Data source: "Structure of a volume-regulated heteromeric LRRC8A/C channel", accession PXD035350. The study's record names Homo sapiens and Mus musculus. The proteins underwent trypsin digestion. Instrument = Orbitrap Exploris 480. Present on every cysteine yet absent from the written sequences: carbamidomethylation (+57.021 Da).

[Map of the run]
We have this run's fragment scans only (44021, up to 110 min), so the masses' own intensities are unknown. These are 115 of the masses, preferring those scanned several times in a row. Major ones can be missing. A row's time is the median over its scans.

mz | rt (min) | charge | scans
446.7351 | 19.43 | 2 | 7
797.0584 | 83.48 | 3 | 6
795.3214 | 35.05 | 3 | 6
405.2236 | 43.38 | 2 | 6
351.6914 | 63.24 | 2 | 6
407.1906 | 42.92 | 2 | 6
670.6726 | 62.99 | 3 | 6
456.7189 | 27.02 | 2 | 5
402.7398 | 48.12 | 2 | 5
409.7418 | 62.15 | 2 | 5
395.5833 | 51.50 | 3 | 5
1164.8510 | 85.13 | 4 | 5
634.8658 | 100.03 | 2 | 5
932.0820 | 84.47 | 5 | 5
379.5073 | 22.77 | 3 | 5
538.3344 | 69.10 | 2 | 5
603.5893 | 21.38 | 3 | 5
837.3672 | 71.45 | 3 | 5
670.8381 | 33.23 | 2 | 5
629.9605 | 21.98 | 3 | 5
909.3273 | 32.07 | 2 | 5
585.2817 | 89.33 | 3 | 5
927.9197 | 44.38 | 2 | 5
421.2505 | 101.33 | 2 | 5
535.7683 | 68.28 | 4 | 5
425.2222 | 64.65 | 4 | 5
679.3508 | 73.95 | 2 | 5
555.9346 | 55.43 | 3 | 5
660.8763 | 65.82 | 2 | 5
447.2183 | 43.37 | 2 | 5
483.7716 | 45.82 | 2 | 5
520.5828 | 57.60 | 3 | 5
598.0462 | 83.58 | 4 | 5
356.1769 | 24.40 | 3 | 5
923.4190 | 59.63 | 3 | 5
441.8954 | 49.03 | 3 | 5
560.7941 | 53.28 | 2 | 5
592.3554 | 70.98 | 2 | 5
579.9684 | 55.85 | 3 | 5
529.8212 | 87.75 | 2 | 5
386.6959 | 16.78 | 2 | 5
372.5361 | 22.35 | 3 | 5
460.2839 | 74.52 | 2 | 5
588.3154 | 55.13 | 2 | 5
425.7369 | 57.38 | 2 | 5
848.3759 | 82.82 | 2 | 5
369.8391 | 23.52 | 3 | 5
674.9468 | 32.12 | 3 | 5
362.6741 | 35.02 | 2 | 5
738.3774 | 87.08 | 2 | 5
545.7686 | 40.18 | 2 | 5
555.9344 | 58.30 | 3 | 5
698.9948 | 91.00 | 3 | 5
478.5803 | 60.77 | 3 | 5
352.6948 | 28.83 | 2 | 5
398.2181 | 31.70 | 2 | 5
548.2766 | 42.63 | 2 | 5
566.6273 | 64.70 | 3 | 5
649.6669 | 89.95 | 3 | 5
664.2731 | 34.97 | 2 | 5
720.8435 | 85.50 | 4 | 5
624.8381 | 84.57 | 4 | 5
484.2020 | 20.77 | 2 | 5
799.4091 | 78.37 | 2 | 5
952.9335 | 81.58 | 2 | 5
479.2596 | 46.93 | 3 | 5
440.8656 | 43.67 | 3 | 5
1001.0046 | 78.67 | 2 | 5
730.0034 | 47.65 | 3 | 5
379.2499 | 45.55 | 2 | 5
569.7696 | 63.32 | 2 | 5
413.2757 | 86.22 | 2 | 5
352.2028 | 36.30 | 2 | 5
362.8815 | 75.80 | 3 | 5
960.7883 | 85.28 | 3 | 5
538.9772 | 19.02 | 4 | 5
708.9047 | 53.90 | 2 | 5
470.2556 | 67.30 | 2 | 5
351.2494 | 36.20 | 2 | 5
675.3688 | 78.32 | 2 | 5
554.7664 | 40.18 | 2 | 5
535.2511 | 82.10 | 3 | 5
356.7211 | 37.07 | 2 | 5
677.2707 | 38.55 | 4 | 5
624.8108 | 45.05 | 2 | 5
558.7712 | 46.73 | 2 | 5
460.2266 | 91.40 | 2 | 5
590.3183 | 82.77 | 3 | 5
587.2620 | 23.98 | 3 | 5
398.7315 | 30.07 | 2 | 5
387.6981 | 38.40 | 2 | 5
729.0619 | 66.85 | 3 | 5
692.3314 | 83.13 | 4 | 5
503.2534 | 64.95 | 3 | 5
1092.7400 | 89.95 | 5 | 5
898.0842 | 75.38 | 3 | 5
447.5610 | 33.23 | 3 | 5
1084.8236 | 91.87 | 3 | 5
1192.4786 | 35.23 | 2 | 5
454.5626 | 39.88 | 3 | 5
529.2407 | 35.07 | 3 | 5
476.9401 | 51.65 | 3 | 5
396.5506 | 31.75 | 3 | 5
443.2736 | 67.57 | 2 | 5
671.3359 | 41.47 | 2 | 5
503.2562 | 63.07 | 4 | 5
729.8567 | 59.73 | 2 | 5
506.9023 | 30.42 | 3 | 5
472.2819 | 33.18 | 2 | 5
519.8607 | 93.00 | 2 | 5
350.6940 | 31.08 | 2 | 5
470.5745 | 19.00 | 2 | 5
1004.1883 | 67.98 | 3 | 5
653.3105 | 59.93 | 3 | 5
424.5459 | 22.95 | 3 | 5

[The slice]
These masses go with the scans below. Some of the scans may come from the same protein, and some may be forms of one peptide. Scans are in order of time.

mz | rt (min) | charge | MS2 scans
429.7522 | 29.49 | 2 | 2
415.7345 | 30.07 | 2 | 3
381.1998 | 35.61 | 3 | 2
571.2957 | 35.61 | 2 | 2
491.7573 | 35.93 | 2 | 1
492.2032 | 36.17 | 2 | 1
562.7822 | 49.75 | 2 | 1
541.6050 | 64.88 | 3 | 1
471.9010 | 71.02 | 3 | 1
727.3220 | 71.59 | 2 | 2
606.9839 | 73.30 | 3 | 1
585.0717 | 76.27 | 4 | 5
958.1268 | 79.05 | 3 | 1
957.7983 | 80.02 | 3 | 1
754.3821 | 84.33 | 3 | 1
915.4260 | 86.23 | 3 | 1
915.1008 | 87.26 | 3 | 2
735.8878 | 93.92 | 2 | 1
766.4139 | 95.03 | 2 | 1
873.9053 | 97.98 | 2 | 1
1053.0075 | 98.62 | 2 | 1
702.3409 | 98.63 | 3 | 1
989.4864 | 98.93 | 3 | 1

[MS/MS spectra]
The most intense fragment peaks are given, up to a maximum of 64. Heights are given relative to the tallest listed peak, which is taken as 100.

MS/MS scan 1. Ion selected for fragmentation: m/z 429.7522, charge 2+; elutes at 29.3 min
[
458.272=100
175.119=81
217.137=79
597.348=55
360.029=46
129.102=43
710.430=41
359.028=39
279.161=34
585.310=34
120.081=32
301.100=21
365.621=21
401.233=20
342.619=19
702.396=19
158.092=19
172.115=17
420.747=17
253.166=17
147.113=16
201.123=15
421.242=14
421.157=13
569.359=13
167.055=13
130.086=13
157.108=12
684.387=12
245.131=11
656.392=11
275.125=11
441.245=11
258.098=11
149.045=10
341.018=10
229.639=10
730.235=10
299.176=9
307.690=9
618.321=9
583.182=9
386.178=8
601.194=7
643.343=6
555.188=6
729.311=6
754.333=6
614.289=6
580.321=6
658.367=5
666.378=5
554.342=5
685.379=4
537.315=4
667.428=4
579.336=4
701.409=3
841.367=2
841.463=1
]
Annotation: 175.119 (y_1+); 458.272 (y_4+); 229.639 (y_4++); 307.690 (y_5++); 245.131 (b_2+); 401.233 (b_3+); 597.348 (b_5+); 299.176 (b_5++); 684.387 (b_6+); 157.108 (y_1-H2O+); 158.092 (y_1-NH3+); 441.245 (y_4-NH3+); 710.430 (y_6-NH3+); 579.336 (b_5-H2O+); 580.321 (b_5-NH3+); 666.378 (b_6-H2O+); 217.137 (a_2+); 569.359 (a_5+); 656.392 (a_6+); 420.747 (precursor-H2O++); 421.242 (precursor-NH3++)
Suggested sequence: MLRPVSR (60%)
Source protein: F-actin-uncapping protein LRRC16A (CARMIL1, Q5VZK9), if the peptide is right

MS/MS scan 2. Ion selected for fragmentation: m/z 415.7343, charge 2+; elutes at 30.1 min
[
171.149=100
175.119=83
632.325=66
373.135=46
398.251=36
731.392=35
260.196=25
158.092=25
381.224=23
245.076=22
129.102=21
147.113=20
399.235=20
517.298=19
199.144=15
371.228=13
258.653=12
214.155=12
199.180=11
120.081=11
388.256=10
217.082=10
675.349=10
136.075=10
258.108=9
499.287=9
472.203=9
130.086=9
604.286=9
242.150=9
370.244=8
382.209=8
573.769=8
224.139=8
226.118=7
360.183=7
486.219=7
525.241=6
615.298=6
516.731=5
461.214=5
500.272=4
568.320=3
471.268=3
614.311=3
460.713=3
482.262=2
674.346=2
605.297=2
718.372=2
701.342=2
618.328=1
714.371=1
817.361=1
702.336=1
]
Annotation: 147.113 (y_1+); 260.196 (y_2+); 388.256 (y_3+); 517.298 (y_4+); 632.325 (y_5+); 731.392 (y_6+); 199.144 (b_2+); 129.102 (y_1-H2O+); 130.086 (y_1-NH3+); 370.244 (y_3-H2O+); 371.228 (y_3-NH3+); 499.287 (y_4-H2O+); 500.272 (y_4-NH3+); 614.311 (y_5-H2O+); 615.298 (y_5-NH3+); 714.371 (y_6-NH3+); 171.149 (a_2+); 214.155 (int QL-CO); 217.082 (int DE-CO); 242.150 (int QL); 245.076 (int DE); 258.108 (int EQ); 373.135 (int DEQ); 472.203 (int VDEQ); 486.219 (int DEQL)
Suggested sequence: VVDEQLK (99%)
Source protein: F-actin-uncapping protein LRRC16A (CARMIL1, Q5VZK9)

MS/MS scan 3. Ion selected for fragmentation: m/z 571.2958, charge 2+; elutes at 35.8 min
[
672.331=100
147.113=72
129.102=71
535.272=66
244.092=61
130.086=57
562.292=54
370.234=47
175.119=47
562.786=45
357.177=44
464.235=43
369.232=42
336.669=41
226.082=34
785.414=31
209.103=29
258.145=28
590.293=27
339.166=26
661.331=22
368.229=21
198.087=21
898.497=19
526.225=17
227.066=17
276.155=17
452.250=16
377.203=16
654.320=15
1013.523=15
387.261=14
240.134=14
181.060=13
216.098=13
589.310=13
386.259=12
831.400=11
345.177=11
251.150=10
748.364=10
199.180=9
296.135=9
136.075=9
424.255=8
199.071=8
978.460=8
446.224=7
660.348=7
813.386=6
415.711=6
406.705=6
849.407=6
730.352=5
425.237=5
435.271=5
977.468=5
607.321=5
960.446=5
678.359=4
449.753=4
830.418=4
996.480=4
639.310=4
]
Annotation: 147.113 (y_1+); 276.155 (y_2+); 377.203 (y_3+); 464.235 (y_4+); 535.272 (y_5+); 672.331 (y_6+); 336.669 (y_6++); 785.414 (y_7+); 898.497 (y_8+); 449.753 (y_8++); 1013.523 (y_9+); 244.092 (b_2+); 357.177 (b_3+); 607.321 (b_5+); 678.359 (b_6+); 129.102 (y_1-H2O+); 130.086 (y_1-NH3+); 258.145 (y_2-H2O+); 446.224 (y_4-H2O+); 654.320 (y_6-H2O+); 226.082 (b_2-H2O+); 227.066 (b_2-NH3+); 339.166 (b_3-H2O+); 452.250 (b_4-H2O+); 589.310 (b_5-H2O+); 590.293 (b_5-NH3+); 660.348 (b_6-H2O+); 661.331 (b_6-NH3+); 748.364 (b_7-NH3+); 849.407 (b_8-NH3+); 977.468 (b_9-H2O+); 978.460 (b_9-NH3+); 216.098 (a_2+); 562.292 (precursor-H2O++); 562.786 (precursor-NH3++); 209.103 (int HA); 251.150 (int IH); 296.135 (int HAS); 435.271 (int LIHA)
Suggested sequence: QDLIHASTEK (99%)
Source protein: F-actin-uncapping protein LRRC16A (CARMIL1, Q5VZK9)

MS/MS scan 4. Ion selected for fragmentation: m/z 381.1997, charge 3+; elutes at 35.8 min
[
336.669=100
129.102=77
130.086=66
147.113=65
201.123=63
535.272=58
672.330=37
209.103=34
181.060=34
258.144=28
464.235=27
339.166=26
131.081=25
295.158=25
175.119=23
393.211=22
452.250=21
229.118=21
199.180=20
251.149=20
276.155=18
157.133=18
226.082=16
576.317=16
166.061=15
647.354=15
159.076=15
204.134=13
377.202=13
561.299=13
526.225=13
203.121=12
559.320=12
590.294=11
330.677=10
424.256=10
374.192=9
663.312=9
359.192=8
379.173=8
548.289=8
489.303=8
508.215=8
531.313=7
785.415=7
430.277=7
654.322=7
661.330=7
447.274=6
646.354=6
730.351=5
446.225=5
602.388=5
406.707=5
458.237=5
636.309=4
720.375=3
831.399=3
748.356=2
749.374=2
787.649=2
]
Same neutral mass as scan 3, at another charge and at about the same time. Recurring here: scan 3's y_1+, y_2+, y_3+, y_4+, y_5+, y_6+, y_6++ and y_7+.
Annotation: 147.113 (y_1+); 276.155 (y_2+); 377.202 (y_3+); 464.235 (y_4+); 535.272 (y_5+); 672.330 (y_6+); 336.669 (y_6++); 785.415 (y_7+); 393.211 (y_7++); 129.102 (y_1-H2O+); 130.086 (y_1-NH3+); 258.144 (y_2-H2O+); 359.192 (y_3-H2O+); 446.225 (y_4-H2O+); 654.322 (y_6-H2O+); 226.082 (b_2-H2O+); 339.166 (b_3-H2O+); 452.250 (b_4-H2O+); 590.294 (b_5-NH3+); 295.158 (b_5-H2O++); 661.330 (b_6-NH3+); 330.677 (b_6-H2O++); 748.356 (b_7-NH3+); 374.192 (b_7-H2O++); 131.081 (int AS-CO); 159.076 (int AS); 201.123 (int DL-CO); 209.103 (int HA); 229.118 (int DL); 251.149 (int IH)
Suggested sequence: QDLIHASTEK (99%)
Source protein: F-actin-uncapping protein LRRC16A (CARMIL1, Q5VZK9)

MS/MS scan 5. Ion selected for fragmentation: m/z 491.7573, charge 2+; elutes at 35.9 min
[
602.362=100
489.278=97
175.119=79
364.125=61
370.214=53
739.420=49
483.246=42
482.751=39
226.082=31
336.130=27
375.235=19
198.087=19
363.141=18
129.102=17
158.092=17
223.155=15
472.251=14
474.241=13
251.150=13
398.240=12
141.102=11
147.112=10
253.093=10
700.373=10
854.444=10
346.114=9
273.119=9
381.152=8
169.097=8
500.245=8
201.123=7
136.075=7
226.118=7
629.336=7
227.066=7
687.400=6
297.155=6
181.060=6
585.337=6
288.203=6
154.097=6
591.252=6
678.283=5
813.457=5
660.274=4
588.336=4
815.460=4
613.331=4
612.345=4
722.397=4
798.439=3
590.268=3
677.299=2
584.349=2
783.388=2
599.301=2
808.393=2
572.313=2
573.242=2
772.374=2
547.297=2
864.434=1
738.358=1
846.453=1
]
Annotation: 175.119 (y_1+); 288.203 (y_2+); 375.235 (y_3+); 489.278 (y_4+); 602.362 (y_5+); 739.420 (y_6+); 370.214 (y_6++); 854.444 (y_7+); 381.152 (b_3+); 808.393 (b_7+); 158.092 (y_1-NH3+); 472.251 (y_4-NH3+); 584.349 (y_5-H2O+); 585.337 (y_5-NH3+); 722.397 (y_6-NH3+); 226.082 (b_2-H2O+); 227.066 (b_2-NH3+); 363.141 (b_3-H2O+); 364.125 (b_3-NH3+); 590.268 (b_5-H2O+); 591.252 (b_5-NH3+); 677.299 (b_6-H2O+); 678.283 (b_6-NH3+); 482.751 (precursor-H2O++); 483.246 (precursor-NH3++); 201.123 (int SL); 223.155 (int HL-CO); 251.150 (int HL); 253.093 (int DH)
Suggested sequence: QDHLNSLR (99%)
Source protein: F-actin-uncapping protein LRRC16A (CARMIL1, Q5VZK9)

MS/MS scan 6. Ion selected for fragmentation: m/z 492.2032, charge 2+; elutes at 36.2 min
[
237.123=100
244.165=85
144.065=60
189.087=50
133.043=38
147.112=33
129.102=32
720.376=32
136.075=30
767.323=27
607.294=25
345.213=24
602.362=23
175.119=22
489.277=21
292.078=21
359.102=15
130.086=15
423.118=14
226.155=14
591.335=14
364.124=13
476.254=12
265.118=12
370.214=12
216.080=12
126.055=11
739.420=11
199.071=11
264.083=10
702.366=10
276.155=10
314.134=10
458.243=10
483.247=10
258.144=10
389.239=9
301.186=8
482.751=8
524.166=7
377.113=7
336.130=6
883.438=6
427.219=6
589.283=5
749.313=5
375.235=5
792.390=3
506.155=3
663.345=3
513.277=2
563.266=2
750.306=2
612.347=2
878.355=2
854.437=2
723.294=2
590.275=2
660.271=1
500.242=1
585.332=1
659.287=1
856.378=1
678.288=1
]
Annotation: 147.112 (y_1+); 244.165 (y_2+); 345.213 (y_3+); 476.254 (y_4+); 607.294 (y_5+); 767.323 (y_6+); 377.113 (b_3+); 129.102 (y_1-H2O+); 130.086 (y_1-NH3+); 226.155 (y_2-H2O+); 458.243 (y_4-H2O+); 589.283 (y_5-H2O+); 749.313 (y_6-H2O+); 199.071 (b_2-H2O+); 359.102 (b_3-H2O+); 189.087 (a_2+); 423.118 (int CMM); 524.166 (int TCMM); 133.043 (Imm-C(cam))
Suggested sequence: DTCMMTPK (99%)
Source protein: F-actin-uncapping protein LRRC16A (CARMIL1, Q5VZK9)

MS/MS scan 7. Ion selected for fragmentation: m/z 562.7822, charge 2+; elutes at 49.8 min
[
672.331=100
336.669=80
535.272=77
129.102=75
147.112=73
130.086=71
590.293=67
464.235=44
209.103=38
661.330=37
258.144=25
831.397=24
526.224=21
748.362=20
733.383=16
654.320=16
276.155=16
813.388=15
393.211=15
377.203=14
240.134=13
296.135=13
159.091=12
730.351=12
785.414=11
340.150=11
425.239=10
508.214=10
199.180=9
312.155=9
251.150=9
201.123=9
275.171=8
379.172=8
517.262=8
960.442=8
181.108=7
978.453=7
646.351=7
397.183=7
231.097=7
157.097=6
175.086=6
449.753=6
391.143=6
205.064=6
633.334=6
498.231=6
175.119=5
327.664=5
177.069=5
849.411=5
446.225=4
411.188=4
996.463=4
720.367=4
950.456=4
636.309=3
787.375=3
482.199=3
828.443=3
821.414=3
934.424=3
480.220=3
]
Relative to scan 3, the neutral mass is about 17.03 Da lighter. The peaks in common include that scan's y_2+, y_3+, y_4+, y_5+, y_6+, y_6++, y_7+ and y_8++. Shifted by that mass: scan 3's b_3+ to 340.150, b_5+ to 590.293, b_6+ to 661.330.
Annotation: 147.112 (y_1+); 276.155 (y_2+); 377.203 (y_3+); 464.235 (y_4+); 535.272 (y_5+); 672.331 (y_6+); 336.669 (y_6++); 785.414 (y_7+); 393.211 (y_7++); 449.753 (y_8++); 340.150 (b_3+); 590.293 (b_5+); 661.330 (b_6+); 748.362 (b_7+); 849.411 (b_8+); 978.453 (b_9+); 129.102 (y_1-H2O+); 130.086 (y_1-NH3+); 258.144 (y_2-H2O+); 446.225 (y_4-H2O+); 517.262 (y_5-H2O+); 654.320 (y_6-H2O+); 327.664 (y_6-H2O++); 730.351 (b_7-H2O+); 831.397 (b_8-H2O+); 960.442 (b_9-H2O+); 312.155 (a_3+); 633.334 (a_6+); 720.367 (a_7+); 821.414 (a_8+); 950.456 (a_9+); 181.108 (int HA-CO); 209.103 (int HA); 231.097 (int TE); 251.150 (int IH); 296.135 (int HAS); 397.183 (int HAST)
Suggested sequence: (pyro)-QDLIHASTEK (99%)
Source protein: F-actin-uncapping protein LRRC16A (CARMIL1, Q5VZK9)
Probable co-eluting peptide: M(ox)GWSGSGGLGAK (2+, m/z 562.26): 205.064 (b_2+); 275.171 (y_3+); 391.143 (b_3+); 646.351 (y_8+); 733.383 (y_9+)

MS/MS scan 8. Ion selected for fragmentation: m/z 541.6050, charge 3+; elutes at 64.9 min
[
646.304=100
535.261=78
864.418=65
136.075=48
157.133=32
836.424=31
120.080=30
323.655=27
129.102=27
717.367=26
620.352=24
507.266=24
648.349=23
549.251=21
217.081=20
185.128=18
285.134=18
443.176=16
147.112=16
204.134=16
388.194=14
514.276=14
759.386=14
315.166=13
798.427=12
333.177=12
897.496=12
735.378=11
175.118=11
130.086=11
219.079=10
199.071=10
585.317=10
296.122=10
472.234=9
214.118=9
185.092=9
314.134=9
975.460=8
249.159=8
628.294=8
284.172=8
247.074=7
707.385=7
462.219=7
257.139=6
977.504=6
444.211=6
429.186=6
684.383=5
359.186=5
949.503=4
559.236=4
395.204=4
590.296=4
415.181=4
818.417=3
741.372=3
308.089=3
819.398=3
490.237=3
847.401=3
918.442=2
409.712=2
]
Annotation: 147.112 (y_1+); 204.134 (y_2+); 333.177 (y_3+); 462.219 (y_4+); 549.251 (y_5+); 646.304 (y_6+); 323.655 (y_6++); 759.386 (y_7+); 975.460 (y_9+); 388.194 (b_4+); 535.261 (b_5+); 648.349 (b_6+); 735.378 (b_7+); 864.418 (b_8+); 977.504 (b_9+); 129.102 (y_1-H2O+); 130.086 (y_1-NH3+); 315.166 (y_3-H2O+); 444.211 (y_4-H2O+); 628.294 (y_6-H2O+); 741.372 (y_7-H2O+); 717.367 (b_7-H2O+); 359.186 (b_7-H2O++); 847.401 (b_8-NH3+); 507.266 (a_5+); 620.352 (a_6+); 707.385 (a_7+); 836.424 (a_8+); 949.503 (a_9+); 185.092 (int PS); 199.071 (int SE-H2O); 217.081 (int SE); 296.122 (int PSE-H2O); 314.134 (int PSE); 443.176 (int PSEE); 120.080 (Imm-F)
Suggested sequence: RSSGFISELPSEEGK (99%)
Source protein: F-actin-uncapping protein LRRC16A (CARMIL1, Q5VZK9)
Probable co-eluting peptide: AIVNVIGMHK (2+, m/z 541.31): 185.128 (b_2+); 284.172 (y_2+); 472.234 (y_4+); 585.317 (y_5+); 684.383 (y_6+); 798.427 (y_7+); 897.496 (y_8+)

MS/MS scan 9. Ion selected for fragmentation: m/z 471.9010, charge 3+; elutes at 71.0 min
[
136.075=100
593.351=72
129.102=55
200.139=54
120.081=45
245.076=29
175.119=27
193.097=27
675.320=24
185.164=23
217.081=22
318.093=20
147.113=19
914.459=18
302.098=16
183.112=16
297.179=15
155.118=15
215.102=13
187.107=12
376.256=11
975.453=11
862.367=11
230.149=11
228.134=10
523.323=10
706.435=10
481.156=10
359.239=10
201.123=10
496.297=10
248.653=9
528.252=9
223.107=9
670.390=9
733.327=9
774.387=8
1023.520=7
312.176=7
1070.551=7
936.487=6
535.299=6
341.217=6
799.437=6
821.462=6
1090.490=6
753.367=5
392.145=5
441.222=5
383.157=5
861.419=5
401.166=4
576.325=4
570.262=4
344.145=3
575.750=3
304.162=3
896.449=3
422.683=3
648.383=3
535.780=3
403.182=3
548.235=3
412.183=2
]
Annotation: 147.113 (y_1+); 376.256 (y_3+); 523.323 (y_4+); 670.390 (y_5+); 799.437 (y_6+); 914.459 (y_7+); 1070.551 (y_9+); 535.780 (y_9++); 215.102 (b_2+); 344.145 (b_3+); 401.166 (b_4+); 129.102 (y_1-H2O+); 896.449 (y_7-H2O+); 383.157 (b_4-H2O+); 187.107 (a_2+); 120.081 (Imm-F)
Suggested sequence: VDEGVDEFFTKK (99%)
Source protein: F-actin-uncapping protein LRRC16A (CARMIL1, Q5VZK9)
Probable co-eluting peptide: NLYSDDIPHALR (3+, m/z 471.91): 175.119 (y_1+); 228.134 (b_2+); 359.239 (y_3+); 496.297 (y_4+); 593.351 (y_5+); 706.435 (y_6+); 821.462 (y_7+); 936.487 (y_8+); 1023.520 (y_9+)

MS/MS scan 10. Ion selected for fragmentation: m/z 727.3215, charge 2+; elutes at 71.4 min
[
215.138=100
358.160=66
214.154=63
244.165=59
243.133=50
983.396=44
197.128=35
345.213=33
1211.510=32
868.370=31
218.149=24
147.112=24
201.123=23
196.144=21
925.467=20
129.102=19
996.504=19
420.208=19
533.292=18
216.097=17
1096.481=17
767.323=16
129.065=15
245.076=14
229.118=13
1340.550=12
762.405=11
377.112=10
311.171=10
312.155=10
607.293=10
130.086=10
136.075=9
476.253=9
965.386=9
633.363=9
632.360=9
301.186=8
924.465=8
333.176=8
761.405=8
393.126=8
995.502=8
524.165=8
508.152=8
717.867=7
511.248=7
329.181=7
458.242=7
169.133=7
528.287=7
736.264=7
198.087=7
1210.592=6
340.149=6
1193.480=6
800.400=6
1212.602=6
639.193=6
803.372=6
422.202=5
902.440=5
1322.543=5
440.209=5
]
Against scan 6, the neutral mass is about 470.24 Da heavier. Shared peaks include that scan's y_1+, y_2+, y_3+, y_4+, y_5+ and y_6+.
Annotation: 147.112 (y_1+); 244.165 (y_2+); 345.213 (y_3+); 476.253 (y_4+); 607.293 (y_5+); 767.323 (y_6+); 868.370 (y_7+); 983.396 (y_8+); 1096.481 (y_9+); 1211.510 (y_10+); 1340.550 (y_11+); 243.133 (b_2+); 358.160 (b_3+); 129.102 (y_1-H2O+); 130.086 (y_1-NH3+); 458.242 (y_4-H2O+); 965.386 (y_8-H2O+); 1322.543 (y_11-H2O+); 340.149 (b_3-H2O+); 215.138 (a_2+); 201.123 (int DL-CO); 229.118 (int DL); 245.076 (int ED); 377.112 (int DTC); 393.126 (int TCM); 508.152 (int DTCM); 524.165 (int TCMM)
Suggested sequence: LEDLDTCMMTPK (99%)
Source protein: F-actin-uncapping protein LRRC16A (CARMIL1, Q5VZK9)

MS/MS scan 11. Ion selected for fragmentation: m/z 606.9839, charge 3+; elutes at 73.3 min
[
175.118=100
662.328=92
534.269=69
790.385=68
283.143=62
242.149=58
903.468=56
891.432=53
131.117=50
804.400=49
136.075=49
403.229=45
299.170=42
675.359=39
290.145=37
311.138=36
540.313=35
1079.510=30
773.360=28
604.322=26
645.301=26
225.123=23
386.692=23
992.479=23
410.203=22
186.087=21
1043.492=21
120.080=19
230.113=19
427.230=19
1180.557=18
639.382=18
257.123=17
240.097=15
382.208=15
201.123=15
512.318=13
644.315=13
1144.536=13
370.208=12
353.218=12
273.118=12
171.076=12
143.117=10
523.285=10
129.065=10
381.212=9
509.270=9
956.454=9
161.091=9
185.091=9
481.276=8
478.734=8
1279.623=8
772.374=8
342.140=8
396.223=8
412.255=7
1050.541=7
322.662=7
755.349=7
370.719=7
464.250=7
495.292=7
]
Annotation: 175.118 (y_1+); 290.145 (y_2+); 403.229 (y_3+); 534.269 (y_4+); 662.328 (y_5+); 790.385 (y_6+); 891.432 (y_7+); 992.479 (y_8+); 1079.510 (y_9+); 1180.557 (y_10+); 1279.623 (y_11+); 242.149 (b_2+); 370.208 (b_3+); 427.230 (b_4+); 540.313 (b_5+); 639.382 (b_6+); 273.118 (y_2-NH3+); 644.315 (y_5-H2O+); 645.301 (y_5-NH3+); 322.662 (y_5-H2O++); 772.374 (y_6-H2O+); 773.360 (y_6-NH3+); 386.692 (y_6-H2O++); 225.123 (b_2-NH3+); 410.203 (b_4-NH3+); 523.285 (b_5-NH3+); 512.318 (a_5+); 186.087 (int QG); 201.123 (int VT); 230.113 (int TQ); 257.123 (int QQ); 299.170 (int QGI)
Suggested sequence: LQQGIVTSTTQQMIDR (99%)
Source protein: F-actin-uncapping protein LRRC16A (CARMIL1, Q5VZK9)
Probable co-eluting peptide: YFVEAGAMAVR (2+, m/z 607.30): 311.138 (b_2+); 604.322 (y_6+); 675.359 (y_7+); 804.400 (y_8+); 903.468 (y_9+); 1050.541 (y_10+)

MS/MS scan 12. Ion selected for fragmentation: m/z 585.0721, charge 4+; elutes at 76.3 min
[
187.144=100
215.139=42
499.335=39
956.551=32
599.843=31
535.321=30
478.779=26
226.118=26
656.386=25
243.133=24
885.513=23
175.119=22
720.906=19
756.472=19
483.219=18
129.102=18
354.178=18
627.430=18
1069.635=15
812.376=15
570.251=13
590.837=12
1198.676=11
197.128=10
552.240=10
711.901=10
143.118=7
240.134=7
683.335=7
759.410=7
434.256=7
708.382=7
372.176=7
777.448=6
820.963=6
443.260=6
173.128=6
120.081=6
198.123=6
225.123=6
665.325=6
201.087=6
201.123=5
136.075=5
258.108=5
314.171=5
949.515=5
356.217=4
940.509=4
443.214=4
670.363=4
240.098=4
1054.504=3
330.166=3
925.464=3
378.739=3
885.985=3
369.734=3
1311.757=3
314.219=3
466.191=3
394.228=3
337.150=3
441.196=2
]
Annotation: 175.119 (y_1+); 499.335 (y_4+); 627.430 (y_5+); 314.219 (y_5++); 756.472 (y_6+); 378.739 (y_6++); 885.513 (y_7+); 443.260 (y_7++); 956.551 (y_8+); 478.779 (y_8++); 1069.635 (y_9+); 535.321 (y_9++); 1198.676 (y_10+); 599.843 (y_10++); 1311.757 (y_11+); 656.386 (y_11++); 720.906 (y_12++); 777.448 (y_13++); 820.963 (y_14++); 949.515 (y_16++); 708.382 (y_18+++); 215.139 (b_2+); 369.734 (y_6-H2O++); 434.256 (y_7-H2O++); 590.837 (y_10-H2O++); 711.901 (y_12-H2O++); 940.509 (y_16-H2O++); 197.128 (b_2-H2O+); 187.144 (a_2+); 173.128 (int SL-CO); 198.123 (int PQ-CO); 201.087 (int AE); 201.123 (int SL); 225.123 (int LE-H2O); 226.118 (int PQ); 240.098 (int QE-H2O); 243.133 (int LE); 258.108 (int QE); 314.171 (int ELA); 330.166 (int ESL); 354.178 (int PQQ); 356.217 (int LEI); 372.176 (int EIE); 443.214 (int ELAE); 483.219 (int PQQE); 570.251 (int PQQES); 683.335 (int PQQESL)
Suggested sequence: TLPQQESLEIELAEEKPVKR (99%)
Source protein: F-actin-uncapping protein LRRC16A (CARMIL1, Q5VZK9)

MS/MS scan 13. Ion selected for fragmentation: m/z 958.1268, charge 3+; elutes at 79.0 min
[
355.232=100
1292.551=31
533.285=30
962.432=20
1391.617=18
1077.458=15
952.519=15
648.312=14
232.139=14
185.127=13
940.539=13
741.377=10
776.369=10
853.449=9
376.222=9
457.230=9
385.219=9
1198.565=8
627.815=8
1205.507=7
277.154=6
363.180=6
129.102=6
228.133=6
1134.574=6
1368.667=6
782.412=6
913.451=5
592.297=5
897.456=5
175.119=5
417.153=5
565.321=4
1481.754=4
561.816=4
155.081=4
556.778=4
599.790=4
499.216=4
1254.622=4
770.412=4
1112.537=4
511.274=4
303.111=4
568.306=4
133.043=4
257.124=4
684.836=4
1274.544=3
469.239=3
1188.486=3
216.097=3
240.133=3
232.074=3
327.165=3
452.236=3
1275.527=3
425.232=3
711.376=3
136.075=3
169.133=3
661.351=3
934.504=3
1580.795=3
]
Annotation: 175.119 (y_1+); 232.139 (y_2+); 363.180 (y_3+); 533.285 (y_5+); 648.312 (y_6+); 776.369 (y_7+); 962.432 (y_9+); 1077.458 (y_10+); 1292.551 (y_12+); 1391.617 (y_13+); 385.219 (b_3+); 711.376 (b_6+); 782.412 (b_7+); 853.449 (b_8+); 952.519 (b_9+); 556.778 (b_10++); 592.297 (b_11++); 1254.622 (b_12+); 627.815 (b_12++); 1368.667 (b_13+); 684.836 (b_13++); 1481.754 (b_14+); 741.377 (b_14++); 1188.486 (y_11-NH3+); 1274.544 (y_12-H2O+); 1275.527 (y_12-NH3+); 240.133 (b_2-NH3+); 934.504 (b_9-H2O+); 216.097 (int SQ); 228.133 (int NI); 232.074 (int CA); 257.124 (int QQ); 303.111 (int CAA); 327.165 (int QPT); 417.153 (int CAAN); 469.239 (int PTQAA); 568.306 (int PTQAAV); 133.043 (Imm-C(cam))
Suggested sequence: KQQPTQAAVCAANIVSQDGEQN(deam)GLMGR (99%)
Source protein: F-actin-uncapping protein LRRC16A (CARMIL1, Q5VZK9)

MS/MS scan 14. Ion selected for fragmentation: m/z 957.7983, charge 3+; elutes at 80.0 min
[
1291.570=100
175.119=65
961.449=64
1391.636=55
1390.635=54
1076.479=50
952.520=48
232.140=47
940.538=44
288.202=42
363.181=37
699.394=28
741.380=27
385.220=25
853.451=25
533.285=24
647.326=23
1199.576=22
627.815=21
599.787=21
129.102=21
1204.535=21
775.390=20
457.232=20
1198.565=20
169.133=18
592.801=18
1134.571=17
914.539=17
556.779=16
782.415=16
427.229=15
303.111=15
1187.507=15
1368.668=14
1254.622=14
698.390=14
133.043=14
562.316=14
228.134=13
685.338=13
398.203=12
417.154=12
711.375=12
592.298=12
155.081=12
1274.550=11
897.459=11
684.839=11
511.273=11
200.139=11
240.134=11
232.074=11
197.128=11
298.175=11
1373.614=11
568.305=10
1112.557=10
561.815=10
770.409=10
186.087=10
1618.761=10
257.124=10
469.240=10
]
Compared with scan 13, the neutral mass is about 0.99 Da lighter. Recurring here: that scan's b_12++, b_13+, b_13++, b_14++, y_1+, y_2+, y_3+ and y_5+. Shifted by that mass: that scan's y_6+ to 647.326, y_7+ to 775.390, y_9+ to 961.449, y_10+ to 1076.479, y_12+ to 1291.570.
Annotation: 175.119 (y_1+); 232.140 (y_2+); 363.181 (y_3+); 533.285 (y_5+); 647.326 (y_6+); 775.390 (y_7+); 961.449 (y_9+); 1076.479 (y_10+); 1204.535 (y_11+); 1291.570 (y_12+); 1390.635 (y_13+); 385.220 (b_3+); 711.375 (b_6+); 782.415 (b_7+); 853.451 (b_8+); 427.229 (b_8++); 952.520 (b_9+); 1112.557 (b_10+); 556.779 (b_10++); 592.298 (b_11++); 1254.622 (b_12+); 627.815 (b_12++); 1368.668 (b_13+); 684.839 (b_13++); 741.380 (b_14++); 1198.565 (b_23++); 1187.507 (y_11-NH3+); 1274.550 (y_12-NH3+); 1373.614 (y_13-NH3+); 240.134 (b_2-NH3+); 186.087 (int AN); 200.139 (int NI-CO); 228.134 (int NI); 232.074 (int CA); 257.124 (int QQ); 303.111 (int CAA); 398.203 (int PTQA); 417.154 (int CAAN); 469.240 (int PTQAA); 568.305 (int PTQAAV); 133.043 (Imm-C(cam)); 685.338 (b_13++ isotope); 1391.636 (y_13+ isotope)
Suggested sequence: KQQPTQAAVCAANIVSQDGEQNGLMGR (99%)
Source protein: F-actin-uncapping protein LRRC16A (CARMIL1, Q5VZK9)

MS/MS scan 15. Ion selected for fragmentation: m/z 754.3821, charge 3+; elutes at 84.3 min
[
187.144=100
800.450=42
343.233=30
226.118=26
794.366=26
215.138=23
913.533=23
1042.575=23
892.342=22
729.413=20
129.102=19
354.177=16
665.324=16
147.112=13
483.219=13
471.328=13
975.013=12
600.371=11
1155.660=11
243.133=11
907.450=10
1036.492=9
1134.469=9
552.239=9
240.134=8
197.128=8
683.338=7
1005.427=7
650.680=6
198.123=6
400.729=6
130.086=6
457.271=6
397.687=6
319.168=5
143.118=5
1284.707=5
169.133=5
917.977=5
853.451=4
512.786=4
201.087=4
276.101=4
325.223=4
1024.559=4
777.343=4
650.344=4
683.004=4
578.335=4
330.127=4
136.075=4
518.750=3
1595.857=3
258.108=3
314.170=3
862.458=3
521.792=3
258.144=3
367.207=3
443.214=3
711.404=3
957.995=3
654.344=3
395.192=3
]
Annotation: 147.112 (y_1+); 343.233 (y_3+); 471.328 (y_4+); 600.371 (y_5+); 729.413 (y_6+); 800.450 (y_7+); 400.729 (y_7++); 913.533 (y_8+); 457.271 (y_8++); 1042.575 (y_9+); 521.792 (y_9++); 1155.660 (y_10+); 578.335 (y_10++); 1284.707 (y_11+); 683.004 (y_17+++); 215.138 (b_2+); 129.102 (y_1-H2O+); 130.086 (y_1-NH3+); 325.223 (y_3-H2O+); 711.404 (y_6-H2O+); 1024.559 (y_9-H2O+); 512.786 (y_9-H2O++); 1595.857 (y_14-H3PO4+); 862.458 (y_15-H3PO4++); 975.013 (y_17-H3PO4++); 197.128 (b_2-H2O+); 187.144 (a_2+); 198.123 (int PQ-CO); 201.087 (int AE); 226.118 (int PQ); 240.134 (int EK-H2O); 243.133 (int LE); 258.108 (int QE); 258.144 (int EK); 314.170 (int ELA); 330.127 (int AEE); 354.177 (int PQQ); 443.214 (int ELAE); 483.219 (int PQQE); 683.338 (y_17+++ isotope)
Suggested sequence: TLPQQES(ph)LEIELAEEKPVK (90%)
Source protein: F-actin-uncapping protein LRRC16A (CARMIL1, Q5VZK9)

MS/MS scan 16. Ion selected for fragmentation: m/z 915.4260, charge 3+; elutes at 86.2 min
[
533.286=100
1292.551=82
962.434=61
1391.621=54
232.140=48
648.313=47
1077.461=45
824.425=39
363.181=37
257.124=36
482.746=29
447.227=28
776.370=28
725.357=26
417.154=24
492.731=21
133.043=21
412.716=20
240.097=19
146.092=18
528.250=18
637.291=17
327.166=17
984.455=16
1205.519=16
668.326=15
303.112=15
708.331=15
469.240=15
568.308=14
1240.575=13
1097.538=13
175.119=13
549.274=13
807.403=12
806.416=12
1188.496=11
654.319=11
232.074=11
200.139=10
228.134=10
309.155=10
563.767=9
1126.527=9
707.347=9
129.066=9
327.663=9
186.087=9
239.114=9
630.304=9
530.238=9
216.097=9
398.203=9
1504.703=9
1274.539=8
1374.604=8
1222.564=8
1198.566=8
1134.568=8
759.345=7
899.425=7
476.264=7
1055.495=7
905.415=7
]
Against scan 13, the neutral mass is about 128.10 Da lighter. Recurring here: scan 13's y_3+, y_5+, y_6+, y_7+, y_9+, y_10+, y_12+ and y_13+. Shifted by that mass: scan 13's b_3+ to 257.124 (b_2+ here), b_7+ to 654.319 (b_6+ here), b_8+ to 725.357 (b_7+ here), b_9+ to 824.425 (b_8+ here), b_12+ to 1126.527 (b_11+ here).
Annotation: 175.119 (y_1+); 232.140 (y_2+); 363.181 (y_3+); 476.264 (y_4+); 533.286 (y_5+); 648.313 (y_6+); 776.370 (y_7+); 905.415 (y_8+); 962.434 (y_9+); 1077.461 (y_10+); 1205.519 (y_11+); 1292.551 (y_12+); 1391.621 (y_13+); 1504.703 (y_14+); 257.124 (b_2+); 654.319 (b_6+); 725.357 (b_7+); 824.425 (b_8+); 984.455 (b_9+); 1055.495 (b_10+); 1126.527 (b_11+); 1240.575 (b_12+); 759.345 (y_7-NH3+); 1188.496 (y_11-NH3+); 1274.539 (y_12-H2O+); 1374.604 (y_13-NH3+); 239.114 (b_2-H2O+); 240.097 (b_2-NH3+); 637.291 (b_6-NH3+); 707.347 (b_7-H2O+); 708.331 (b_7-NH3+); 806.416 (b_8-H2O+); 807.403 (b_8-NH3+); 1222.564 (b_12-H2O+); 186.087 (int AN); 200.139 (int NI-CO); 216.097 (int SQ); 228.134 (int NI); 232.074 (int CA); 303.112 (int CAA); 309.155 (int QPT-H2O); 327.166 (int QPT); 398.203 (int PTQA); 417.154 (int CAAN); 469.240 (int PTQAA); 568.308 (int PTQAAV); 133.043 (Imm-C(cam))
Suggested sequence: QQPTQAAVCAANIVSQDGEQN(deam)GLMGR (99%)
Source protein: F-actin-uncapping protein LRRC16A (CARMIL1, Q5VZK9)

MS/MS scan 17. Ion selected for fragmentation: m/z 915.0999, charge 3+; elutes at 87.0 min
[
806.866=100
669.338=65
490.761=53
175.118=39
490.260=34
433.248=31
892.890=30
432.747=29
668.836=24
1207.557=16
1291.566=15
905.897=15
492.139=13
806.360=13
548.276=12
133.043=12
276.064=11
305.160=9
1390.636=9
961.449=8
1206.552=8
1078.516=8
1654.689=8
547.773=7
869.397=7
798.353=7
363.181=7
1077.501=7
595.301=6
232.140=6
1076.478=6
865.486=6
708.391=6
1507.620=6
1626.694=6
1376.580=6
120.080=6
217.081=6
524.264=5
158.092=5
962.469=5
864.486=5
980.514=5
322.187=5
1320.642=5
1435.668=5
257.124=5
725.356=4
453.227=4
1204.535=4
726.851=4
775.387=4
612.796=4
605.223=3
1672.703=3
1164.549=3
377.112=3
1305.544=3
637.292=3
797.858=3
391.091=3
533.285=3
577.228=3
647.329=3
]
Compared with scan 16, this peptide measures about 0.98 Da lighter. Recurring here: that scan's b_2+, b_7+, y_1+, y_2+, y_3+ and y_5+. Shifted by that mass: that scan's y_6+ to 647.329, y_7+ to 775.387, y_9+ to 961.449, y_10+ to 1076.478, y_11+ to 1204.535.
Annotation: 175.118 (y_1+); 232.140 (y_2+); 363.181 (y_3+); 533.285 (y_5+); 647.329 (y_6+); 775.387 (y_7+); 961.449 (y_9+); 1076.478 (y_10+); 1204.535 (y_11+); 1291.566 (y_12+); 1390.636 (y_13+); 257.124 (b_2+); 725.356 (b_7+); 158.092 (y_1-NH3+); 637.292 (b_6-NH3+); 133.043 (Imm-C(cam))
Suggested sequence: QQPTQAAVCAANIVSQDGEQNGLMGR (99%)
Source protein: F-actin-uncapping protein LRRC16A (CARMIL1, Q5VZK9)
Probable co-eluting peptide: TDCDIEDDRLAAMFR (2+, m/z 914.40): 217.081 (b_2+); 322.187 (y_2+); 377.112 (b_3+); 453.227 (y_3+); 492.139 (b_4+); 524.264 (y_4+); 595.301 (y_5+); 605.223 (b_5+); 864.486 (y_7+)

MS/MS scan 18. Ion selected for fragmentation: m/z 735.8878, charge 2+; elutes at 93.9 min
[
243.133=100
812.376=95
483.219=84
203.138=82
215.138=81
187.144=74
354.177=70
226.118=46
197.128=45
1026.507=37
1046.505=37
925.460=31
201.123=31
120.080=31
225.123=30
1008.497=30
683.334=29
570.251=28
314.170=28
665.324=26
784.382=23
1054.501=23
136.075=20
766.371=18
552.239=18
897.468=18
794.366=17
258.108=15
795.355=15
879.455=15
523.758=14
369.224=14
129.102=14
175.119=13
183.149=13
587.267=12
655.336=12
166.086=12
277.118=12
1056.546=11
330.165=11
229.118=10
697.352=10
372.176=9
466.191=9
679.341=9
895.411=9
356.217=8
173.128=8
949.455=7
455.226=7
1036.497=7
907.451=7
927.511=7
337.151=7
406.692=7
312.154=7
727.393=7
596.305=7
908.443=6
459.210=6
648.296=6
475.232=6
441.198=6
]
Annotation: 203.138 (y_2+); 215.138 (b_2+); 697.352 (b_6+); 784.382 (b_7+); 897.468 (b_8+); 1026.507 (b_9+); 314.170 (y_3-H2O+); 197.128 (b_2-H2O+); 679.341 (b_6-H2O+); 766.371 (b_7-H2O+); 879.455 (b_8-H2O+); 1008.497 (b_9-H2O+); 187.144 (a_2+); 312.154 (int ESL-H2O); 330.165 (int ESL); 354.177 (int PQQ); 356.217 (int LEI); 372.176 (int EIE); 459.210 (int ESLE); 483.219 (int PQQE); 570.251 (int PQQES); 683.334 (int PQQESL)
Suggested sequence: TLPQQESLEIELA (99%)
Source protein: F-actin-uncapping protein LRRC16A (CARMIL1, Q5VZK9)

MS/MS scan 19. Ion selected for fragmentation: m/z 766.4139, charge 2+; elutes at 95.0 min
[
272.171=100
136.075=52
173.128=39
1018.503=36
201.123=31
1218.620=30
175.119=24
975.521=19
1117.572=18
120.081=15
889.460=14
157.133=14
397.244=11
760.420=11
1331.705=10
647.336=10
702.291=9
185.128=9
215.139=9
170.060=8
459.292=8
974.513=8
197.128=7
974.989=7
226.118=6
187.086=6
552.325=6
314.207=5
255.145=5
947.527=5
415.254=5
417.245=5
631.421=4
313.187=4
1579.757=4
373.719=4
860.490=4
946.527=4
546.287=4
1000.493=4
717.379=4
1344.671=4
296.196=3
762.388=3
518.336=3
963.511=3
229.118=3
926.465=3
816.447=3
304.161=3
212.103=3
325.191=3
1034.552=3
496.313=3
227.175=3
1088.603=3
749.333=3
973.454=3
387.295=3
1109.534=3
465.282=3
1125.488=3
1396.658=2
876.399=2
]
Annotation: 175.119 (y_1+); 304.161 (y_2+); 417.245 (y_3+); 546.287 (y_4+); 647.336 (y_5+); 760.420 (y_6+); 889.460 (y_7+); 1018.503 (y_8+); 1117.572 (y_9+); 1218.620 (y_10+); 1331.705 (y_11+); 201.123 (b_2+); 314.207 (b_3+); 415.254 (b_4+); 1000.493 (y_8-H2O+); 296.196 (b_3-H2O+); 397.244 (b_4-H2O+); 496.313 (b_5-H2O+); 173.128 (a_2+); 197.128 (int IT-H2O); 215.139 (int IT); 227.175 (int II); 229.118 (int VE)
Suggested sequence: SIITVEELTEIER (99%)
Source protein: F-actin-uncapping protein LRRC16A (CARMIL1, Q5VZK9)

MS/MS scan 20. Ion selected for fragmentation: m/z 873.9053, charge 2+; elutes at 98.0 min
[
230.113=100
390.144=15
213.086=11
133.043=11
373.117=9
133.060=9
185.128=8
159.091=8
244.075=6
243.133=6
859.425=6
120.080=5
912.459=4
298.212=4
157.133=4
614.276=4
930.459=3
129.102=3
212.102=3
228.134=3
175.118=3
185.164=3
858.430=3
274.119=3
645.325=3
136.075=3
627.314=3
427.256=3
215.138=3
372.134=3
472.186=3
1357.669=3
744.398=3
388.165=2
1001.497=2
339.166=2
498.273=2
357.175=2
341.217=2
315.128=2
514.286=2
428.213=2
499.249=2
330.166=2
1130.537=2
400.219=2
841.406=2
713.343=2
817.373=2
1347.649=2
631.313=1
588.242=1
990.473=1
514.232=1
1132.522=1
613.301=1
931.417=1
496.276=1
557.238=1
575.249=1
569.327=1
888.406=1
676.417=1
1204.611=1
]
Annotation: 133.060 (y_1+); 230.113 (y_2+); 390.144 (y_3+); 185.128 (b_2+); 298.212 (b_3+); 427.256 (b_4+); 514.286 (b_5+); 645.325 (b_6+); 744.398 (b_7+); 859.425 (b_8+); 930.459 (b_9+); 1001.497 (b_10+); 1130.537 (b_11+); 1357.669 (b_13+); 212.102 (y_2-H2O+); 213.086 (y_2-NH3+); 372.134 (y_3-H2O+); 373.117 (y_3-NH3+); 496.276 (b_5-H2O+); 627.314 (b_6-H2O+); 841.406 (b_8-H2O+); 157.133 (a_2+); 215.138 (int LE-CO); 228.134 (int NL); 243.133 (int LE); 315.128 (int AEN); 330.166 (int LES); 339.166 (int ENL-H2O); 357.175 (int ENL); 388.165 (int NLC); 428.213 (int AENL); 133.043 (Imm-C(cam))
Suggested sequence: ALLESMVDAAENLCPN (99%)
Source protein: F-actin-uncapping protein LRRC16A (CARMIL1, Q5VZK9)

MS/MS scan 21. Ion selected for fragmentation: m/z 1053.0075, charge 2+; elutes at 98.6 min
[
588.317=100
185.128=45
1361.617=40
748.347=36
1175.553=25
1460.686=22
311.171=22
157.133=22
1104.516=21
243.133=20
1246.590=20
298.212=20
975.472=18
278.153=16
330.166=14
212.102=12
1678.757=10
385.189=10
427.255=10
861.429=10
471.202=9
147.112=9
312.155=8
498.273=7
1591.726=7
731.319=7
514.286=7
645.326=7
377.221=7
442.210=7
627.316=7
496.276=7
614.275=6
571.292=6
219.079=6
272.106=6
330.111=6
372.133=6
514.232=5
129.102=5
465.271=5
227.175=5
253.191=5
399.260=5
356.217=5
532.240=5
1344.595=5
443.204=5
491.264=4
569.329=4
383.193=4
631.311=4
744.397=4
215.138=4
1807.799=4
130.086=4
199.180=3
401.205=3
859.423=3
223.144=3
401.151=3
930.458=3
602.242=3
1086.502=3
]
Relative to scan 20, this peptide measures about 358.20 Da heavier. Recurring here: scan 20's b_2+, b_3+, b_4+, b_5+, b_6+, b_7+, b_8+ and b_9+. Shifted by that mass: scan 20's y_1+ to 491.264 (y_4+ here), y_2+ to 588.317 (y_5+ here), y_3+ to 748.347 (y_6+ here).
Annotation: 147.112 (y_1+); 278.153 (y_2+); 377.221 (y_3+); 491.264 (y_4+); 588.317 (y_5+); 748.347 (y_6+); 861.429 (y_7+); 975.472 (y_8+); 1104.516 (y_9+); 1175.553 (y_10+); 1246.590 (y_11+); 1361.617 (y_12+); 1460.686 (y_13+); 1591.726 (y_14+); 1678.757 (y_15+); 1807.799 (y_16+); 185.128 (b_2+); 298.212 (b_3+); 427.255 (b_4+); 514.286 (b_5+); 645.326 (b_6+); 744.397 (b_7+); 859.423 (b_8+); 930.458 (b_9+); 129.102 (y_1-H2O+); 130.086 (y_1-NH3+); 571.292 (y_5-NH3+); 731.319 (y_6-NH3+); 1086.502 (y_9-H2O+); 1344.595 (y_12-NH3+); 496.276 (b_5-H2O+); 627.316 (b_6-H2O+); 157.133 (a_2+); 399.260 (a_4+); 199.180 (int LL-CO); 212.102 (int PN); 215.138 (int LE-CO); 219.079 (int SM); 227.175 (int LL); 243.133 (int LE); 311.171 (int PNV); 312.155 (int LES-H2O); 330.166 (int LES); 356.217 (int LLE); 372.133 (int CPN); 442.210 (int PNVM); 471.202 (int CPNV)
Suggested sequence: ALLESMVDAAENLCPNVMK (99%)
Source protein: F-actin-uncapping protein LRRC16A (CARMIL1, Q5VZK9)

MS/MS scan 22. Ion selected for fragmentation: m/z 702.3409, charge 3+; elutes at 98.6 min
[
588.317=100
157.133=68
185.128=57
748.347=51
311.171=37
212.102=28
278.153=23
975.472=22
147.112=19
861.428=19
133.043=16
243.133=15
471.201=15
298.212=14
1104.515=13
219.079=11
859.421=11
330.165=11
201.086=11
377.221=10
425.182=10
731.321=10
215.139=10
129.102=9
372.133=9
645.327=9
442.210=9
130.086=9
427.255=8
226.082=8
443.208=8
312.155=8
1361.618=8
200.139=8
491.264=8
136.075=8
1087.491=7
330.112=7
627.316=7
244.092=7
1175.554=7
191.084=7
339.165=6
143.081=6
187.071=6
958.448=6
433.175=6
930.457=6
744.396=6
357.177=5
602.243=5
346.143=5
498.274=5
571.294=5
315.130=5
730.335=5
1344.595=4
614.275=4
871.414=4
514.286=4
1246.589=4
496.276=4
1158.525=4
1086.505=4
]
Same neutral mass as scan 21, in a different charge state and at about the same time. Shared peaks include that scan's y_5+, y_6+, y_7+, y_8+, y_9+, y_10+, y_11+ and y_12+.
Annotation: 147.112 (y_1+); 278.153 (y_2+); 377.221 (y_3+); 491.264 (y_4+); 588.317 (y_5+); 748.347 (y_6+); 861.428 (y_7+); 975.472 (y_8+); 1104.515 (y_9+); 1175.554 (y_10+); 1246.589 (y_11+); 1361.618 (y_12+); 185.128 (b_2+); 298.212 (b_3+); 427.255 (b_4+); 514.286 (b_5+); 645.327 (b_6+); 744.396 (b_7+); 859.421 (b_8+); 930.457 (b_9+); 129.102 (y_1-H2O+); 130.086 (y_1-NH3+); 571.294 (y_5-NH3+); 731.321 (y_6-NH3+); 958.448 (y_8-NH3+); 1086.505 (y_9-H2O+); 1087.491 (y_9-NH3+); 1158.525 (y_10-NH3+); 1344.595 (y_12-NH3+); 496.276 (b_5-H2O+); 627.316 (b_6-H2O+); 157.133 (a_2+); 143.081 (int AA); 187.071 (int DA); 191.084 (int SM-CO); 201.086 (int AE); 212.102 (int PN); 215.139 (int LE-CO); 219.079 (int SM); 226.082 (int EN-H2O); 243.133 (int LE); 244.092 (int EN); 311.171 (int PNV); 312.155 (int LES-H2O); 315.130 (int AEN); 330.165 (int LES); 339.165 (int ENL-H2O); 346.143 (int MVD); 357.177 (int ENL); 372.133 (int CPN); 433.175 (int SMVD); 442.210 (int PNVM); 471.201 (int CPNV); 133.043 (Imm-C(cam))
Suggested sequence: ALLESMVDAAENLCPNVMK (99%)
Source protein: F-actin-uncapping protein LRRC16A (CARMIL1, Q5VZK9)

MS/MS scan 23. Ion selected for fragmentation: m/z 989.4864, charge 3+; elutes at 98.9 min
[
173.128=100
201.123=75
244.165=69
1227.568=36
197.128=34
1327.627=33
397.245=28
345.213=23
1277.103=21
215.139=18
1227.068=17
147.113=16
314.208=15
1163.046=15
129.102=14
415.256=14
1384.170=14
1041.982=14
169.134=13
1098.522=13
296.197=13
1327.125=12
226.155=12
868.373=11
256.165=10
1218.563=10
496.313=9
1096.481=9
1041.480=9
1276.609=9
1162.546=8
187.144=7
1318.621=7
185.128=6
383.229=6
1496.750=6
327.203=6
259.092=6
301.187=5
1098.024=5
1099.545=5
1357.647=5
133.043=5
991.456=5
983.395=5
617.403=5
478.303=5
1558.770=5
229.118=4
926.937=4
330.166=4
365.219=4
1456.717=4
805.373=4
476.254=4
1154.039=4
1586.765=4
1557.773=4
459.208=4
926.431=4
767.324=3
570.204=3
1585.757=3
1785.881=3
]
Compared with scan 19, the neutral mass is about 1434.62 Da heavier. The peaks in common include scan 19's b_2+, b_3+ and b_4+.
Annotation: 147.113 (y_1+); 244.165 (y_2+); 345.213 (y_3+); 476.254 (y_4+); 767.324 (y_6+); 868.373 (y_7+); 983.395 (y_8+); 1096.481 (y_9+); 805.373 (y_13++); 926.431 (y_15++); 1041.480 (y_17++); 1098.024 (y_18++); 1162.546 (y_19++); 1227.068 (y_20++); 1276.609 (y_21++); 1327.125 (y_22++); 201.123 (b_2+); 314.208 (b_3+); 415.256 (b_4+); 129.102 (y_1-H2O+); 226.155 (y_2-H2O+); 327.203 (y_3-H2O+); 1154.039 (y_19-NH3++); 1218.563 (y_20-NH3++); 1318.621 (y_22-NH3++); 296.197 (b_3-H2O+); 397.245 (b_4-H2O+); 496.313 (b_5-H2O+); 173.128 (a_2+); 187.144 (int IT-CO); 197.128 (int IT-H2O); 215.139 (int IT); 229.118 (int VE); 259.092 (int EE); 330.166 (int TVE); 459.208 (int TVEE); 133.043 (Imm-C(cam)); 926.937 (y_15++ isotope); 1041.982 (y_17++ isotope); 1098.522 (y_18++ isotope); 1163.046 (y_19++ isotope); 1227.568 (y_20++ isotope); 1277.103 (y_21++ isotope); 1327.627 (y_22++ isotope)
Suggested sequence: SIITVEELTEIERLEDLDTCMMTPK (99%)
Source protein: F-actin-uncapping protein LRRC16A (CARMIL1, Q5VZK9)

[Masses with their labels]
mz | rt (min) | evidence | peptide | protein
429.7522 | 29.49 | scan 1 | MLRPVSR (uncertain) | CARMIL1, if the peptide is right
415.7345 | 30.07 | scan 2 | VVDEQLK | CARMIL1
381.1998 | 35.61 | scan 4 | QDLIHASTEK | CARMIL1
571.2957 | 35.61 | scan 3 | QDLIHASTEK | CARMIL1
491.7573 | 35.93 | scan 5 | QDHLNSLR | CARMIL1
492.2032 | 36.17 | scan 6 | DTCMMTPK | CARMIL1
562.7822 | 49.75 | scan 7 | (pyro)-QDLIHASTEK | CARMIL1
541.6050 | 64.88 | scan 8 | RSSGFISELPSEEGK | CARMIL1
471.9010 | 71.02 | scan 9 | VDEGVDEFFTKK | CARMIL1
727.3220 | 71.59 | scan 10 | LEDLDTCMMTPK | CARMIL1
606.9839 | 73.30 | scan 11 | LQQGIVTSTTQQMIDR | CARMIL1
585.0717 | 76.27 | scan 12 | TLPQQESLEIELAEEKPVKR | CARMIL1
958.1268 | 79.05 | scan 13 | KQQPTQAAVCAANIVSQDGEQN(deam)GLMGR | CARMIL1
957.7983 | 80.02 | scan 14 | KQQPTQAAVCAANIVSQDGEQNGLMGR | CARMIL1
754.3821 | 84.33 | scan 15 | TLPQQES(ph)LEIELAEEKPVK | CARMIL1
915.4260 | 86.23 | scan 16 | QQPTQAAVCAANIVSQDGEQN(deam)GLMGR | CARMIL1
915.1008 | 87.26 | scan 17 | QQPTQAAVCAANIVSQDGEQNGLMGR | CARMIL1
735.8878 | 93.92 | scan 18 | TLPQQESLEIELA | CARMIL1
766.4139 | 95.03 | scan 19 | SIITVEELTEIER | CARMIL1
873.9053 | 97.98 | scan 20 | ALLESMVDAAENLCPN | CARMIL1
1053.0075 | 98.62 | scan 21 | ALLESMVDAAENLCPNVMK | CARMIL1
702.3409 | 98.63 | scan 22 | ALLESMVDAAENLCPNVMK | CARMIL1
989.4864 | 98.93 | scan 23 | SIITVEELTEIERLEDLDTCMMTPK | CARMIL1

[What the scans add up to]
- Scans 2, 3, 4, 5, 6, 7, 8, 9, 10, 11, 12, 13, 14, 15, 16, 17, 18, 19, 20, 21, 22 and 23: 17 peptides of F-actin-uncapping protein LRRC16A (CARMIL1, Q5VZK9). These scans cover residues 678-693, 699-706, 770-795, 801-810, 874-918, 966-980 and 995-1033 of its 1371 residues. Scan 1 may belong here too.